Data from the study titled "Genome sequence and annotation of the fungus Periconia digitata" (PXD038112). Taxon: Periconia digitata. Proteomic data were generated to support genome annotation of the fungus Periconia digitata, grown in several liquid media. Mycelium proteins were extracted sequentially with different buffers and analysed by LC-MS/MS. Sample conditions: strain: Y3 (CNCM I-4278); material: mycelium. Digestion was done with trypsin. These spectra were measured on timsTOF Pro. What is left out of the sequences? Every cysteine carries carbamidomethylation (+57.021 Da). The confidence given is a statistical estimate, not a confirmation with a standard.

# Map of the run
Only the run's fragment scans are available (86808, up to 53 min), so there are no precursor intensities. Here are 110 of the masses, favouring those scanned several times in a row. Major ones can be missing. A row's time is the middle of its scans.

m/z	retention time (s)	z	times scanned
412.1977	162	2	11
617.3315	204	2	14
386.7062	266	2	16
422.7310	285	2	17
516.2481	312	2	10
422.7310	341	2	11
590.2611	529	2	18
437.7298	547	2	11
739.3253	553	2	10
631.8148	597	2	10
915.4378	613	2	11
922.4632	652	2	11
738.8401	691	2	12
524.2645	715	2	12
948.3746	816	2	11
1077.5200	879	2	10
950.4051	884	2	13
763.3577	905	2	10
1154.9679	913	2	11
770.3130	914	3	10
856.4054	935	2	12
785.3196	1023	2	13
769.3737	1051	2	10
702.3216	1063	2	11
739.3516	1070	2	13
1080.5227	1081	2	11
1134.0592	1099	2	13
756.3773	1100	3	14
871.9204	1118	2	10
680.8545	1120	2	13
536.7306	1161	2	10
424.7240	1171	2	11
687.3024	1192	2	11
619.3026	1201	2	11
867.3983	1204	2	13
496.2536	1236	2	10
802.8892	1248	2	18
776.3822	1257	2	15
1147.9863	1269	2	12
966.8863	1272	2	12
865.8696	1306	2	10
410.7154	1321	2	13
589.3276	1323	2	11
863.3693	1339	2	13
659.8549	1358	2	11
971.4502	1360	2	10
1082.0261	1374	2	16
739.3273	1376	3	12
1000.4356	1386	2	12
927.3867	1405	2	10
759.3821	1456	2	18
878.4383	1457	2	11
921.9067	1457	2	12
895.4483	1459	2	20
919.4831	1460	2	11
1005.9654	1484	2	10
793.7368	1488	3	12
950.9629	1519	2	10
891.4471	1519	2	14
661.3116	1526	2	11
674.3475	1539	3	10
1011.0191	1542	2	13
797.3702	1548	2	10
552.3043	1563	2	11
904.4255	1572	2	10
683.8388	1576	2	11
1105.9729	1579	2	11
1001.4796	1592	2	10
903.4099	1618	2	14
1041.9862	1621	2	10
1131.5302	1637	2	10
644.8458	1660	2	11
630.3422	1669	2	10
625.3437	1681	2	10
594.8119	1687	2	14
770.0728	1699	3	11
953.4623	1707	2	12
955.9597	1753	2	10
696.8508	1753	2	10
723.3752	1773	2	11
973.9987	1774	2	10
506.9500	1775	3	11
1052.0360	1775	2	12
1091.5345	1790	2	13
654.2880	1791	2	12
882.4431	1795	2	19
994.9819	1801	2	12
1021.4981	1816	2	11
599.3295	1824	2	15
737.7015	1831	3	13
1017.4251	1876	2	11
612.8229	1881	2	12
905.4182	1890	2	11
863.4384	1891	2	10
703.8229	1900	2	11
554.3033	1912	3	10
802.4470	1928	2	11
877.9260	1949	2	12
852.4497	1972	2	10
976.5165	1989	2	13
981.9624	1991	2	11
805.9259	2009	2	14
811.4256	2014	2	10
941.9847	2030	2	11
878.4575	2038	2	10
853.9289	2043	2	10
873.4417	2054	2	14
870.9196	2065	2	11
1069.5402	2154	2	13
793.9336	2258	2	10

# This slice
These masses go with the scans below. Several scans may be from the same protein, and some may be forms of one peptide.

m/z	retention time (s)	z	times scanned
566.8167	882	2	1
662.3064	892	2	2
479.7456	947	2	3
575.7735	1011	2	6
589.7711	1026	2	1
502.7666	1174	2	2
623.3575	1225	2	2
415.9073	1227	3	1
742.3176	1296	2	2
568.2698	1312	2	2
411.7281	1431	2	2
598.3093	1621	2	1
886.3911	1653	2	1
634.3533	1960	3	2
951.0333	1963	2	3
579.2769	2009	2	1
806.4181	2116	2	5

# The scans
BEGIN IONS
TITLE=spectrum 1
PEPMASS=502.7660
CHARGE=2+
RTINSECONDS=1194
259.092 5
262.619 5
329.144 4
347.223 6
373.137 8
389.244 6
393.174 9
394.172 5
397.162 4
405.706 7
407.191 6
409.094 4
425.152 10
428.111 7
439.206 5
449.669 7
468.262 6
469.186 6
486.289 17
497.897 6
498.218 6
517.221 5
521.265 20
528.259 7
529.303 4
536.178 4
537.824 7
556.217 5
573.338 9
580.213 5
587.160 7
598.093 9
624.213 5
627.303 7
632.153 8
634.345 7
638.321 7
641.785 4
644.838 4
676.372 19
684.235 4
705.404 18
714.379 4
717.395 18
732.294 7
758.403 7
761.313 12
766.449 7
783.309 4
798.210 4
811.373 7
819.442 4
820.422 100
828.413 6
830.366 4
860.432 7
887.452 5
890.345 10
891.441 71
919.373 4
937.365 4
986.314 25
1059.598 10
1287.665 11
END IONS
Identified fragments: 393.17 = y4, 521.27 = y5, 634.35 = y6, 705.40 = y7, 820.42 = y8, 891.44 = y9, 766.45 = b8
Best hit: IADALKPGGY, almost certain

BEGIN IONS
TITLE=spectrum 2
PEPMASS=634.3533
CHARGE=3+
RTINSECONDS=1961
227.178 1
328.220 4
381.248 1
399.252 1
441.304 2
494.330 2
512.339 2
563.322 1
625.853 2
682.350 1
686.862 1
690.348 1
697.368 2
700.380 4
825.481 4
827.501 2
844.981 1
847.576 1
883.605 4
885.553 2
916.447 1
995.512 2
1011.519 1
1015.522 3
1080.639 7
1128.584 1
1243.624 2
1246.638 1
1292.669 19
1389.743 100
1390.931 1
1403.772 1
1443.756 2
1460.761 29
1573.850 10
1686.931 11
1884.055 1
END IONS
Identified fragments: 700.38 = y6, 995.51 = y9, 1292.67 = y12, 1389.74 = y13, 1460.76 = y14, 1573.85 = y15, 1686.93 = y16, 328.22 = b3, 441.30 = b4, 512.34 = b5, 686.86 = y13-NH3^2+, 1443.76 = y14-NH3, 494.33 = b5-H2O
Best hit: TLLLAPPSISAHPEVLDK, highly likely

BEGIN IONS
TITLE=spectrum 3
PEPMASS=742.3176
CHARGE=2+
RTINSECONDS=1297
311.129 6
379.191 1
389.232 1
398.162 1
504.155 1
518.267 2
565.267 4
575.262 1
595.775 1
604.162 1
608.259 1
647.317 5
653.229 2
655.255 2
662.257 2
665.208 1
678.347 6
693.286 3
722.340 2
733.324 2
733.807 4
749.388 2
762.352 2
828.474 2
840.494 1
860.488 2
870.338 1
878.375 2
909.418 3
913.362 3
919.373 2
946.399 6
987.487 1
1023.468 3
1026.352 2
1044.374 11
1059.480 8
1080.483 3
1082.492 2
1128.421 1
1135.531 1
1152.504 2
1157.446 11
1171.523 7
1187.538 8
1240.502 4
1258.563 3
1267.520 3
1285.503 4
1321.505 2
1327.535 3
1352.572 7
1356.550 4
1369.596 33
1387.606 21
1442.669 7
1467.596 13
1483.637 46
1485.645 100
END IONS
Identified fragments: 565.27 = y5, 678.35 = y6, 749.39 = y7, 909.42 = y8, 1023.47 = y9, 1080.48 = y10, 1240.50 = y11, 1327.54 = y12, 919.37 = b9, 733.32 = precursor-H2O^2+, 733.81 = precursor-NH3^2+, 1483.64 = precursor
Best hit: VGSCGNCALGDAFR, highly likely

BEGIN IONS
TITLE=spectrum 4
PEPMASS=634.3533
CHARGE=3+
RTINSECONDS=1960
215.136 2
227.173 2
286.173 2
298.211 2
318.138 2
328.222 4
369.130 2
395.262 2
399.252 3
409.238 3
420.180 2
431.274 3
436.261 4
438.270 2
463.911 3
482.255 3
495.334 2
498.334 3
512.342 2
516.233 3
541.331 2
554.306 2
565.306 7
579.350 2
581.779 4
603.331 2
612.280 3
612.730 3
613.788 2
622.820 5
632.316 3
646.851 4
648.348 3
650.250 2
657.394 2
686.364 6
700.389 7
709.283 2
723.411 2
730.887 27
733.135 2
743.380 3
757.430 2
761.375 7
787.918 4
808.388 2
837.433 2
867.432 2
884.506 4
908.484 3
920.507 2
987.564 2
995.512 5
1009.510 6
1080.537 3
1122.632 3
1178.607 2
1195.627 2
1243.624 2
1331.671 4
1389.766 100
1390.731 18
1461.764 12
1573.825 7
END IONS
Same precursor as scan 2 and at about the same time. Recurring here: scan 2's b3, b5, y6 and y9.
Identified fragments: 603.33 = y5, 700.39 = y6, 837.43 = y7, 908.48 = y8, 995.51 = y9, 1195.63 = y11, 646.85 = y12^2+, 730.89 = y14^2+, 215.14 = b2, 328.22 = b3, 512.34 = b5, 1178.61 = y11-NH3, 686.36 = y13-H2O^2+, 298.21 = int. LLA, 395.26 = int. LLAP
Best hit: TLLLAPPSISAHPEVLDK, almost certain

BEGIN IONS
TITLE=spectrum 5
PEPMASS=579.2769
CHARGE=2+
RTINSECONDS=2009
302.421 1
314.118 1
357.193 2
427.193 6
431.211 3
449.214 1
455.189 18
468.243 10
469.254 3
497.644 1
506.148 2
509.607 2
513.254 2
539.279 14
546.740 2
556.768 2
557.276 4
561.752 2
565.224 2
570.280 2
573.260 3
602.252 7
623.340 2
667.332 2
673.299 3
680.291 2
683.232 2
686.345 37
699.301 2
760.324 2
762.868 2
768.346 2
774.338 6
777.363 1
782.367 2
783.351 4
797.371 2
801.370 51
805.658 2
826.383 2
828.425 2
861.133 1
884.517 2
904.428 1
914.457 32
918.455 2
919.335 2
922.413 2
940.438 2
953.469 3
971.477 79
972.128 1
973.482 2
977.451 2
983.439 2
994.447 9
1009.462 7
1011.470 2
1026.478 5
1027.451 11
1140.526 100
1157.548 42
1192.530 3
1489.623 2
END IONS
Identified fragments: 468.24 = y4, 539.28 = y5, 686.35 = y6, 801.37 = y7, 914.46 = y8, 971.48 = y9, 357.19 = b3, 449.21 = y8-NH3^2+, 953.47 = y9-H2O, 570.28 = precursor-H2O^2+, 1157.55 = precursor
Best hit: WGLDFATGYK, almost certain

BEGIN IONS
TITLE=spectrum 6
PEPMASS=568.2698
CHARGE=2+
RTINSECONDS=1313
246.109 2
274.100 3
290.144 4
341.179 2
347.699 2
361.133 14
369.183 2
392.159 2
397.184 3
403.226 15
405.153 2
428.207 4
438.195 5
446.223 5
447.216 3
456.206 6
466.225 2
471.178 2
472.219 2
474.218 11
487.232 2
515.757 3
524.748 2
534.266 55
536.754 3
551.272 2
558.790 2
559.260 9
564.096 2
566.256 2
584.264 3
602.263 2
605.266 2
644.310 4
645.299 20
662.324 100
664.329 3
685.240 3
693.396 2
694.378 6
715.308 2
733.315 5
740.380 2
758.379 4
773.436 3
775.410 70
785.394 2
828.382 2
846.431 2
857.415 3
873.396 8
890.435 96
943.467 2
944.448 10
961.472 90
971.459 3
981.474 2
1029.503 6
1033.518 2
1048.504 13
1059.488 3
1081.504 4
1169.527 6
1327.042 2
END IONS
Identified fragments: 290.14 = y2, 403.23 = y3, 534.27 = y4, 662.32 = y5, 775.41 = y6, 890.44 = y7, 961.47 = y8, 1048.50 = y9, 246.11 = b3, 361.13 = b4, 474.22 = b5, 733.32 = b7, 644.31 = y5-H2O, 645.30 = y5-NH3, 758.38 = y6-NH3, 943.47 = y8-H2O, 944.45 = y8-NH3, 456.21 = b5-H2O, 584.26 = b6-H2O, 715.31 = b7-H2O, 828.38 = b8-H2O, 446.22 = a5, 559.26 = precursor-H2O^2+, 274.10 = int. SAD
Best hit: SSADLQMLDR, almost certain

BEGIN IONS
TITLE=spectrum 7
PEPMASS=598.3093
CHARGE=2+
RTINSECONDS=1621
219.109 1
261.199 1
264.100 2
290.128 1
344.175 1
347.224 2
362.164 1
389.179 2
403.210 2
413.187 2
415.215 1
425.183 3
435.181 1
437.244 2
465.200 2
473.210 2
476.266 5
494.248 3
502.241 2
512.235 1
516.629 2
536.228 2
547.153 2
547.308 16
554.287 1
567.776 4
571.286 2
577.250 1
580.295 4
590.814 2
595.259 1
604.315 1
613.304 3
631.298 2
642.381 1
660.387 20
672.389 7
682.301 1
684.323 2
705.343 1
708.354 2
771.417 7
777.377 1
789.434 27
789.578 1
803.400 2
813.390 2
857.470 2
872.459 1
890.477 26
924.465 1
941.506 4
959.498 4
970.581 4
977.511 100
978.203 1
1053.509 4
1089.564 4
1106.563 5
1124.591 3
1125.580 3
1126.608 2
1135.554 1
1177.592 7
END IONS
Identified fragments: 347.22 = y3, 476.27 = y4, 547.31 = y5, 660.39 = y6, 789.43 = y7, 890.48 = y8, 977.51 = y9, 1124.59 = y10, 219.11 = b2, 536.23 = b5, 642.38 = y6-H2O, 771.42 = y7-H2O, 872.46 = y8-H2O, 959.50 = y9-H2O, 1106.56 = y10-H2O, 554.29 = y10-NH3^2+, 389.18 = b4-H2O, 631.30 = b6-H2O, 415.22 = int. TELA
Best hit: AFSTELAESIK, almost certain

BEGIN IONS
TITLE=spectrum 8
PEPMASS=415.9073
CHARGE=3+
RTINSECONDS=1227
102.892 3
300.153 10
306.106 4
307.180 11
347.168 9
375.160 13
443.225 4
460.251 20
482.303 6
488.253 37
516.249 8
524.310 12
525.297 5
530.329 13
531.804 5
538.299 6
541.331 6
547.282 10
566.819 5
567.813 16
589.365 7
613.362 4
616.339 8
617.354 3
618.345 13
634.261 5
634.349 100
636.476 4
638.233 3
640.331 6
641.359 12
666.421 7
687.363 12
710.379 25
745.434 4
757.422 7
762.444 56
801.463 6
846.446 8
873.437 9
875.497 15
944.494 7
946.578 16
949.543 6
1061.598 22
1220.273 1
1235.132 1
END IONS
Against scan 1, the neutral mass is about 241.18 Da heavier. Moved by the same mass: scan 1's y4 to 634.35 (y6 here), y5 to 762.44 (y7 here), y7 to 946.58 (y9 here), y8 to 1061.60 (y10 here).
Identified fragments: 634.35 = y6, 762.44 = y7, 946.58 = y9, 1061.60 = y10, 566.82 = y11^2+, 300.15 = b3, 745.43 = y7-NH3
Best hit: IADALKPGGYLK, highly likely

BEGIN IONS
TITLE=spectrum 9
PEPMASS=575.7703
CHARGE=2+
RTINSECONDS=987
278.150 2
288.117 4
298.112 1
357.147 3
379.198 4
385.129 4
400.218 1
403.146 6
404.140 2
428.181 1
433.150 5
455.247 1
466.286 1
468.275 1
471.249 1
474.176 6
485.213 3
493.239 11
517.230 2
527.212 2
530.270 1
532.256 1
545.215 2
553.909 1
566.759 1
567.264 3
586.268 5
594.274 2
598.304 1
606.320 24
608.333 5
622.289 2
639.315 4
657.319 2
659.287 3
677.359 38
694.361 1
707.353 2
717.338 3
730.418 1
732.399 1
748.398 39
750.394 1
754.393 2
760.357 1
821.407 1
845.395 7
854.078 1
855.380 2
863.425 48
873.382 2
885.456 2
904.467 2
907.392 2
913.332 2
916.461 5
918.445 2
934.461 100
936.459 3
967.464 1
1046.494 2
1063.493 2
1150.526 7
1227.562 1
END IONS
Identified fragments: 278.15 = y2, 379.20 = y3, 493.24 = y4, 606.32 = y5, 677.36 = y6, 748.40 = y7, 863.43 = y8, 934.46 = y9, 1063.49 = y10, 532.26 = y10^2+, 288.12 = b3, 403.15 = b4, 474.18 = b5, 545.22 = b6, 873.38 = b9, 845.40 = y8-H2O, 916.46 = y9-H2O, 1046.49 = y10-NH3, 385.13 = b4-H2O, 527.21 = b6-H2O, 855.38 = b9-H2O, 566.76 = precursor-H2O^2+, 567.26 = precursor-NH3^2+, 1150.53 = precursor, 400.22 = int. ALNT
Best hit: SEADAALNTMK, almost certain

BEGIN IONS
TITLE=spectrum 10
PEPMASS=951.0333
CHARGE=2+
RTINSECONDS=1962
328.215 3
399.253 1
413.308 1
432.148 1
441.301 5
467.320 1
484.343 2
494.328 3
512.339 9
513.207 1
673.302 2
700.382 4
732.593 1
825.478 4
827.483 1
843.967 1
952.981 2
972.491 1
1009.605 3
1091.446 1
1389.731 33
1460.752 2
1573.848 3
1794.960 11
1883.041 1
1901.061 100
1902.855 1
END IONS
Same neutral mass as scan 2, at another charge and at about the same time. Shared peaks include scan 2's b3, b4, b5, y6, y13, y14 and y15.
Identified fragments: 700.38 = y6, 1389.73 = y13, 1460.75 = y14, 1573.85 = y15, 843.97 = y16^2+, 328.22 = b3, 441.30 = b4, 512.34 = b5, 494.33 = b5-H2O, 413.31 = a4, 484.34 = a5, 1901.06 = precursor
Best hit: TLLLAPPSISAHPEVLDK, highly likely

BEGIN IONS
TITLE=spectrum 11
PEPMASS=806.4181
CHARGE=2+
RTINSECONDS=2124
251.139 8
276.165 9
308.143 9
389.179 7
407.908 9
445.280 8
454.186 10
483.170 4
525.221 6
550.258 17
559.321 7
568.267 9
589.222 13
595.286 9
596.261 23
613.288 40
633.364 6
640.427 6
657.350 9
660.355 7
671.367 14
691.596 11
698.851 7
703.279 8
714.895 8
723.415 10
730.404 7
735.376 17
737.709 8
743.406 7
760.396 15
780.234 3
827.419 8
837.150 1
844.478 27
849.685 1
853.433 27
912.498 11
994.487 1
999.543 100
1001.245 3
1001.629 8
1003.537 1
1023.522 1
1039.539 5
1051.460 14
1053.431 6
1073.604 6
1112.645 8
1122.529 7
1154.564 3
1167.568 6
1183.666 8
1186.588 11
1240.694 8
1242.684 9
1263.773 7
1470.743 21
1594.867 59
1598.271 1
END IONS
Identified fragments: -
Best hit: none found

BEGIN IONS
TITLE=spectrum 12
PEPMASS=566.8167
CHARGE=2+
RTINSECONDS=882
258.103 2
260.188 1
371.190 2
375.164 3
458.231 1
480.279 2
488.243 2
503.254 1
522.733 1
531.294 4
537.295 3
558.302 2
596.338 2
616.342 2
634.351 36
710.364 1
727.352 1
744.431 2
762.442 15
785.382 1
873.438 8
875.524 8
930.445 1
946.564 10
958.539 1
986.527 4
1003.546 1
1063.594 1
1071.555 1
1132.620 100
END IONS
Compared with scan 8, the neutral mass is about 113.08 Da lighter. Recurring here: that scan's y6, y7 and y9.
Identified fragments: 480.28 = y4, 537.30 = y5, 634.35 = y6, 762.44 = y7, 875.52 = y8, 946.56 = y9, 531.29 = y10^2+, 258.10 = b3, 371.19 = b4, 596.34 = b6, 710.36 = b8, 873.44 = b9, 986.53 = b10, 558.30 = precursor-NH3^2+, 1132.62 = precursor, 375.16 = int. PGGY, 488.24 = int. PGGYL
Best hit: ADALKPGGYLK, almost certain

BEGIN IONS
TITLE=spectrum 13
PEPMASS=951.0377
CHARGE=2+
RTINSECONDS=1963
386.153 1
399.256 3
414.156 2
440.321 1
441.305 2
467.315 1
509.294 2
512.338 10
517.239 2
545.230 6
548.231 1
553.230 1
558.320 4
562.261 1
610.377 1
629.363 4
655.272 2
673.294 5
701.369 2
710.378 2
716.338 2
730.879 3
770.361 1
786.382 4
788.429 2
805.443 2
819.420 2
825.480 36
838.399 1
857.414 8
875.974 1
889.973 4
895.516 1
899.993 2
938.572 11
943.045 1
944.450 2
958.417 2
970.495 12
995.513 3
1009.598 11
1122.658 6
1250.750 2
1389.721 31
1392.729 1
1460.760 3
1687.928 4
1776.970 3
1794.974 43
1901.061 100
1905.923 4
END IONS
Same precursor as scan 10 and at about the same time. Recurring here: scan 10's b4, b5, y13 and y14.
Identified fragments: 995.51 = y9, 1389.72 = y13, 1460.76 = y14, 730.88 = y14^2+, 441.31 = b4, 512.34 = b5, 819.42 = y7-H2O, 1901.06 = precursor
Best hit: TLLLAPPSISAHPEVLDK, about even

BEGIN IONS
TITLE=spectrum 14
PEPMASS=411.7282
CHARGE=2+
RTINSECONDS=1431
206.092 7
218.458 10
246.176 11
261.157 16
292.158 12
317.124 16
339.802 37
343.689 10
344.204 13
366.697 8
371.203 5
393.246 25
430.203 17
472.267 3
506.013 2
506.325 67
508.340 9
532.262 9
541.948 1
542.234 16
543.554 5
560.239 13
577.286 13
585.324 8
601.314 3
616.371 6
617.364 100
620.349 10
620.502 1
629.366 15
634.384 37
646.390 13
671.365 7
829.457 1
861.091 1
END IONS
Identified fragments: 246.18 = y2, 393.25 = y3, 506.33 = y4, 634.38 = y5, 317.12 = b3, 430.20 = b4, 617.36 = y5-NH3, 560.24 = b5-NH3, 261.16 = int. IF
Best hit: GMQIFVK, almost certain

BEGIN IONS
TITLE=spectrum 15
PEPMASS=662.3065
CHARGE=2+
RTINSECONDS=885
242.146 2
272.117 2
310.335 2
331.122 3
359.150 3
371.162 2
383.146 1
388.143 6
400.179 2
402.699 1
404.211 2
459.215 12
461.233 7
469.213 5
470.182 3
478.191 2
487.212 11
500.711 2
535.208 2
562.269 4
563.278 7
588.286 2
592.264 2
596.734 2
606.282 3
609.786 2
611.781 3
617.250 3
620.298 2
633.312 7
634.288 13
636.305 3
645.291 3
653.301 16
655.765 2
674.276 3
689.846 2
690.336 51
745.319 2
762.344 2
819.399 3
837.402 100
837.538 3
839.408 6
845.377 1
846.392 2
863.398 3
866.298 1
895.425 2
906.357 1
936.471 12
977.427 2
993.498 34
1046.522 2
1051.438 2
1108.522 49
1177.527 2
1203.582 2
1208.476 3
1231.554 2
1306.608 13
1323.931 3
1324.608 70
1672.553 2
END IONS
Identified fragments: 404.21 = y4, 461.23 = y5, 562.27 = y6, 633.31 = y7, 690.34 = y8, 837.40 = y9, 936.47 = y10, 993.50 = y11, 1108.52 = y12, 331.12 = b3, 388.14 = b4, 487.21 = b5, 634.29 = b6, 762.34 = b8, 863.40 = b9, 977.43 = b11, 1177.53 = b13, 819.40 = y9-H2O, 609.79 = y13-H2O^2+, 470.18 = b5-NH3, 617.25 = b6-NH3, 674.28 = b7-NH3, 745.32 = b8-NH3, 845.38 = b9-H2O, 459.22 = a5, 606.28 = a6, 653.30 = precursor-H2O^2+, 400.18 = int. QDGV
Best hit: SQDGVFGATGGAEK, almost certain

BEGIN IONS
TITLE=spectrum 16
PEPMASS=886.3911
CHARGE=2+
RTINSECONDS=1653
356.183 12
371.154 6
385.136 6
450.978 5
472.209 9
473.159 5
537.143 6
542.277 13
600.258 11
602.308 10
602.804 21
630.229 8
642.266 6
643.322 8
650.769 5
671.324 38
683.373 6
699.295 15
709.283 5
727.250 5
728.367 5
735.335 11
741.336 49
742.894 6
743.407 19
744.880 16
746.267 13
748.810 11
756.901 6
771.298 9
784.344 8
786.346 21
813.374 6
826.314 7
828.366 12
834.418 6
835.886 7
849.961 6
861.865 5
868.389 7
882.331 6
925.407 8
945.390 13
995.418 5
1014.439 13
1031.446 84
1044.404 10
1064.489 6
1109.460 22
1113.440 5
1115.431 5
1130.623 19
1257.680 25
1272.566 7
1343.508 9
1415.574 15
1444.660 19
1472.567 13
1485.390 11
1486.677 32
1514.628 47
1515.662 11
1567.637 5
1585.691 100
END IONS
Identified fragments: 741.34 = y8, 828.37 = y9, 542.28 = b5, 671.32 = b6, 786.35 = b7, 1031.45 = b10, 1415.57 = b14, 1514.63 = b15, 1585.69 = b16, 643.32 = a6
Best hit: LIEDAEDTGSPDGDVAPA, highly likely

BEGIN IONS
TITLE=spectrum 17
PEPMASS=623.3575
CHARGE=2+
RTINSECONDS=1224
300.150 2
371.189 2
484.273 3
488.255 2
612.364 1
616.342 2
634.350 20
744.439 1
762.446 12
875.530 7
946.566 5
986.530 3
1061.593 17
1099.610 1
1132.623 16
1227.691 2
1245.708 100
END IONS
The same neutral mass as scan 8, in a different charge state and at about the same time. Recurring here: scan 8's b3, y6, y7, y9 and y10.
Identified fragments: 634.35 = y6, 762.45 = y7, 875.53 = y8, 946.57 = y9, 1061.59 = y10, 1132.62 = y11, 300.15 = b3, 371.19 = b4, 484.27 = b5, 612.36 = b6, 986.53 = b10, 1099.61 = b11, 1245.71 = precursor
Best hit: IADALKPGGYLK, almost certain

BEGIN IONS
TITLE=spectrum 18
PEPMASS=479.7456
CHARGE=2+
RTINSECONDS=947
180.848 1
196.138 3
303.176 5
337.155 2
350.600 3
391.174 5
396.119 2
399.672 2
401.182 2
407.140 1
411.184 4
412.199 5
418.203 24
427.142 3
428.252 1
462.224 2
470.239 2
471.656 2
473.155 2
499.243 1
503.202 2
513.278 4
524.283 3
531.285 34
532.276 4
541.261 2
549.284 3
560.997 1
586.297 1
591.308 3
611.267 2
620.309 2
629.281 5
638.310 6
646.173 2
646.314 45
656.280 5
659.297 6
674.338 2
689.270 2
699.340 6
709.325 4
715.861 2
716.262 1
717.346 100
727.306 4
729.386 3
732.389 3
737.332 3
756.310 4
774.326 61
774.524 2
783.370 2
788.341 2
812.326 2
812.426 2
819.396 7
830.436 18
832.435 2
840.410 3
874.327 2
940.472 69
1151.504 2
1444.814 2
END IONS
Identified fragments: 303.18 = y3, 418.20 = y4, 531.29 = y5, 646.31 = y6, 717.35 = y7, 830.44 = y8, 401.18 = y4-NH3, 513.28 = y5-H2O, 629.28 = y6-NH3, 699.34 = y7-H2O, 812.43 = y8-H2O, 411.18 = b4-NH3, 638.31 = b6-H2O
Best hit: QLADLDAGR, almost certain

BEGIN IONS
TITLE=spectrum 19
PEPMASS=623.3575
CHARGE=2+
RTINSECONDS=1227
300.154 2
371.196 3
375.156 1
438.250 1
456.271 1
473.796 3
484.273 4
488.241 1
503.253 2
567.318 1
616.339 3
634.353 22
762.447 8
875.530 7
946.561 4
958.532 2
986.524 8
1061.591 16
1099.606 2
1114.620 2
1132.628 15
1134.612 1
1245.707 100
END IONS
Same precursor as scan 17 and at about the same time. Shared peaks include scan 17's b10, b11, y6, y7, y8, y9, y10 and y11.
Identified fragments: 634.35 = y6, 762.45 = y7, 875.53 = y8, 946.56 = y9, 1061.59 = y10, 1132.63 = y11, 300.15 = b3, 484.27 = b5, 986.52 = b10, 1099.61 = b11, 1114.62 = y11-H2O, 958.53 = a10, 1245.71 = precursor
Best hit: IADALKPGGYLK, almost certain

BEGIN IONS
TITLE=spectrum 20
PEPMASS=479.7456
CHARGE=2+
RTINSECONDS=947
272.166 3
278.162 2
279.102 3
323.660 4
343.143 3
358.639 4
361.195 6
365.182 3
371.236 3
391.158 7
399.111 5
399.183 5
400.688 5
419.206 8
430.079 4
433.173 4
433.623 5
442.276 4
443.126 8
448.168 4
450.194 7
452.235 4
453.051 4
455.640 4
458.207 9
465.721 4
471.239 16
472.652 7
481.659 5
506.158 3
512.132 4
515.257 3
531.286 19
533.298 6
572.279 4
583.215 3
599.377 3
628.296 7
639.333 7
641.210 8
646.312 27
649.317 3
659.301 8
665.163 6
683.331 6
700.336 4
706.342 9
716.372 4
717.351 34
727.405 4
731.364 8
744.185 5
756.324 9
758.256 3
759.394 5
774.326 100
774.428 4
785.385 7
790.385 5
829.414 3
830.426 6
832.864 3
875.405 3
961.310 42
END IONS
Same precursor as scan 18 and at about the same time. Shared peaks include scan 18's y5, y6, y7 and y8.
Identified fragments: 531.29 = y5, 646.31 = y6, 323.66 = y6^2+, 717.35 = y7, 830.43 = y8, 628.30 = y6-H2O, 471.24 = precursor-NH3^2+
Best hit: QLADLDAGR, highly likely

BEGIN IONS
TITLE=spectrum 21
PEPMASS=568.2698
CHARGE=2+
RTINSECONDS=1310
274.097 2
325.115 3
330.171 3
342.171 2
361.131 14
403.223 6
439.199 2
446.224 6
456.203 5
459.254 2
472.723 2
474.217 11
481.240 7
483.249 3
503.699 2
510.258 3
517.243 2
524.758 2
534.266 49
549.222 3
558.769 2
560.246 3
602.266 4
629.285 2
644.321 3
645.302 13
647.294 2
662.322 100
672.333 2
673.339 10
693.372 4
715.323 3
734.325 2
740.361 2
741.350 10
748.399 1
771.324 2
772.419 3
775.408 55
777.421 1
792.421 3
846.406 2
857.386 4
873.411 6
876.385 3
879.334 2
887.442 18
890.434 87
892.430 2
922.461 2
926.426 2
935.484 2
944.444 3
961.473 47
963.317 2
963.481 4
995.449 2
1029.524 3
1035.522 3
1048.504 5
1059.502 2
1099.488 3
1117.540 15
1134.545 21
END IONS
The same precursor as scan 6 and at about the same time. The peaks in common include that scan's b5, y3, y4, y5, y6, y7, y8 and y9.
Identified fragments: 403.22 = y3, 534.27 = y4, 662.32 = y5, 775.41 = y6, 890.43 = y7, 961.47 = y8, 481.24 = y8^2+, 1048.50 = y9, 524.76 = y9^2+, 361.13 = b4, 474.22 = b5, 602.27 = b6, 846.41 = b8, 517.24 = y4-NH3, 644.32 = y5-H2O, 645.30 = y5-NH3, 873.41 = y7-NH3, 944.44 = y8-NH3, 472.72 = y8-NH3^2+, 456.20 = b5-H2O, 446.22 = a5
Best hit: SSADLQMLDR, almost certain

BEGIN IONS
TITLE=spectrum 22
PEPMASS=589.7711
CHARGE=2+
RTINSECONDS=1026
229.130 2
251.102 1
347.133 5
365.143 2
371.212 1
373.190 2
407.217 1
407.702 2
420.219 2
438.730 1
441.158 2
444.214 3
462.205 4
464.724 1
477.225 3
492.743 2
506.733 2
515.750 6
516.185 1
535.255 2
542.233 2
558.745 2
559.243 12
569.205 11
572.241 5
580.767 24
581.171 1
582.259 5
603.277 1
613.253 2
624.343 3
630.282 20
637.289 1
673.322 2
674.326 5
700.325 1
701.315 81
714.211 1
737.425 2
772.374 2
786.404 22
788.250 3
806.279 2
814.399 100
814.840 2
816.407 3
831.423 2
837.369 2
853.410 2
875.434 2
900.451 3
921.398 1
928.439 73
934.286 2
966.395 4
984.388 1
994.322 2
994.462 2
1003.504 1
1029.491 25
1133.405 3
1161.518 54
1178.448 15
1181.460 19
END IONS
Identified fragments: 251.10 = y2, 365.14 = y3, 444.21 = b4, 559.24 = b5, 630.28 = b6, 701.32 = b7, 814.40 = b8, 407.70 = b8^2+, 928.44 = b9, 464.72 = b9^2+, 1029.49 = b10, 347.13 = y3-H2O, 603.28 = y6-NH3, 613.25 = b6-NH3, 506.73 = b10-NH3^2+, 673.32 = a7, 786.40 = a8, 900.45 = a9, 580.77 = precursor-H2O^2+
Best hit: RSEADAALNTM, almost certain

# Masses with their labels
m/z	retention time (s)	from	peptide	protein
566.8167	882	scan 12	ADALKPGGYLK	Anamorsin homolog (A0A9W4UKX7)
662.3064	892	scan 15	SQDGVFGATGGAEK	Anamorsin homolog (A0A9W4UKX7)
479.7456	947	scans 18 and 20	QLADLDAGR	Alternative oxidase (A0A9W4UIR3)
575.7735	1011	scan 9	SEADAALNTMK	Anamorsin homolog (A0A9W4UKX7)
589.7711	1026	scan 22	RSEADAALNTM	Anamorsin homolog (A0A9W4UKX7)
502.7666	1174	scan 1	IADALKPGGY	Anamorsin homolog (A0A9W4UKX7)
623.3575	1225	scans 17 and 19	IADALKPGGYLK	Anamorsin homolog (A0A9W4UKX7)
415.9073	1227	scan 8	IADALKPGGYLK	Anamorsin homolog (A0A9W4UKX7)
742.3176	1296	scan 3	VGSCGNCALGDAFR	Anamorsin homolog (A0A9W4UKX7)
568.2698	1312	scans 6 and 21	SSADLQMLDR	Anamorsin homolog (A0A9W4UKX7)
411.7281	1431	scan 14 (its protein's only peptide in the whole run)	GMQIFVK	Ubiquitin-like domain-containing protein (A0A9W4U969) (rests on one peptide)
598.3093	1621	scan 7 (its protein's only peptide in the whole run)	AFSTELAESIK	Acetoacetate-CoA ligase (A0A9W4UU33) (rests on one peptide)
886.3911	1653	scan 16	LIEDAEDTGSPDGDVAPA	Large ribosomal subunit protein mL46 (A0A9W4XR53)
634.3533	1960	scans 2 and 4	TLLLAPPSISAHPEVLDK	Anamorsin homolog (A0A9W4UKX7)
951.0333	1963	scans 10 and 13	TLLLAPPSISAHPEVLDK	Anamorsin homolog (A0A9W4UKX7)
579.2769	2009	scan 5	WGLDFATGYK	Alternative oxidase (A0A9W4UIR3)
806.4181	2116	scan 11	no label	-

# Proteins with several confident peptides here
- Scans 1, 2, 3, 4, 6, 8, 9, 10, 12, 15, 17, 19, 21 and 22: 9 peptides of Anamorsin homolog (PDIGIT_LOCUS11209, A0A9W4UKX7). These scans cover residues 6-23, 31-40, 81-106, 246-257 and 274-287 of its 314 residues. Scan 13 may belong here too.
- Scans 5, 18 and 20: 2 peptides of Alternative oxidase (PDIGIT_LOCUS8113, A0A9W4UIR3). These scans cover residues 121-130 and 264-272 of its 361 residues.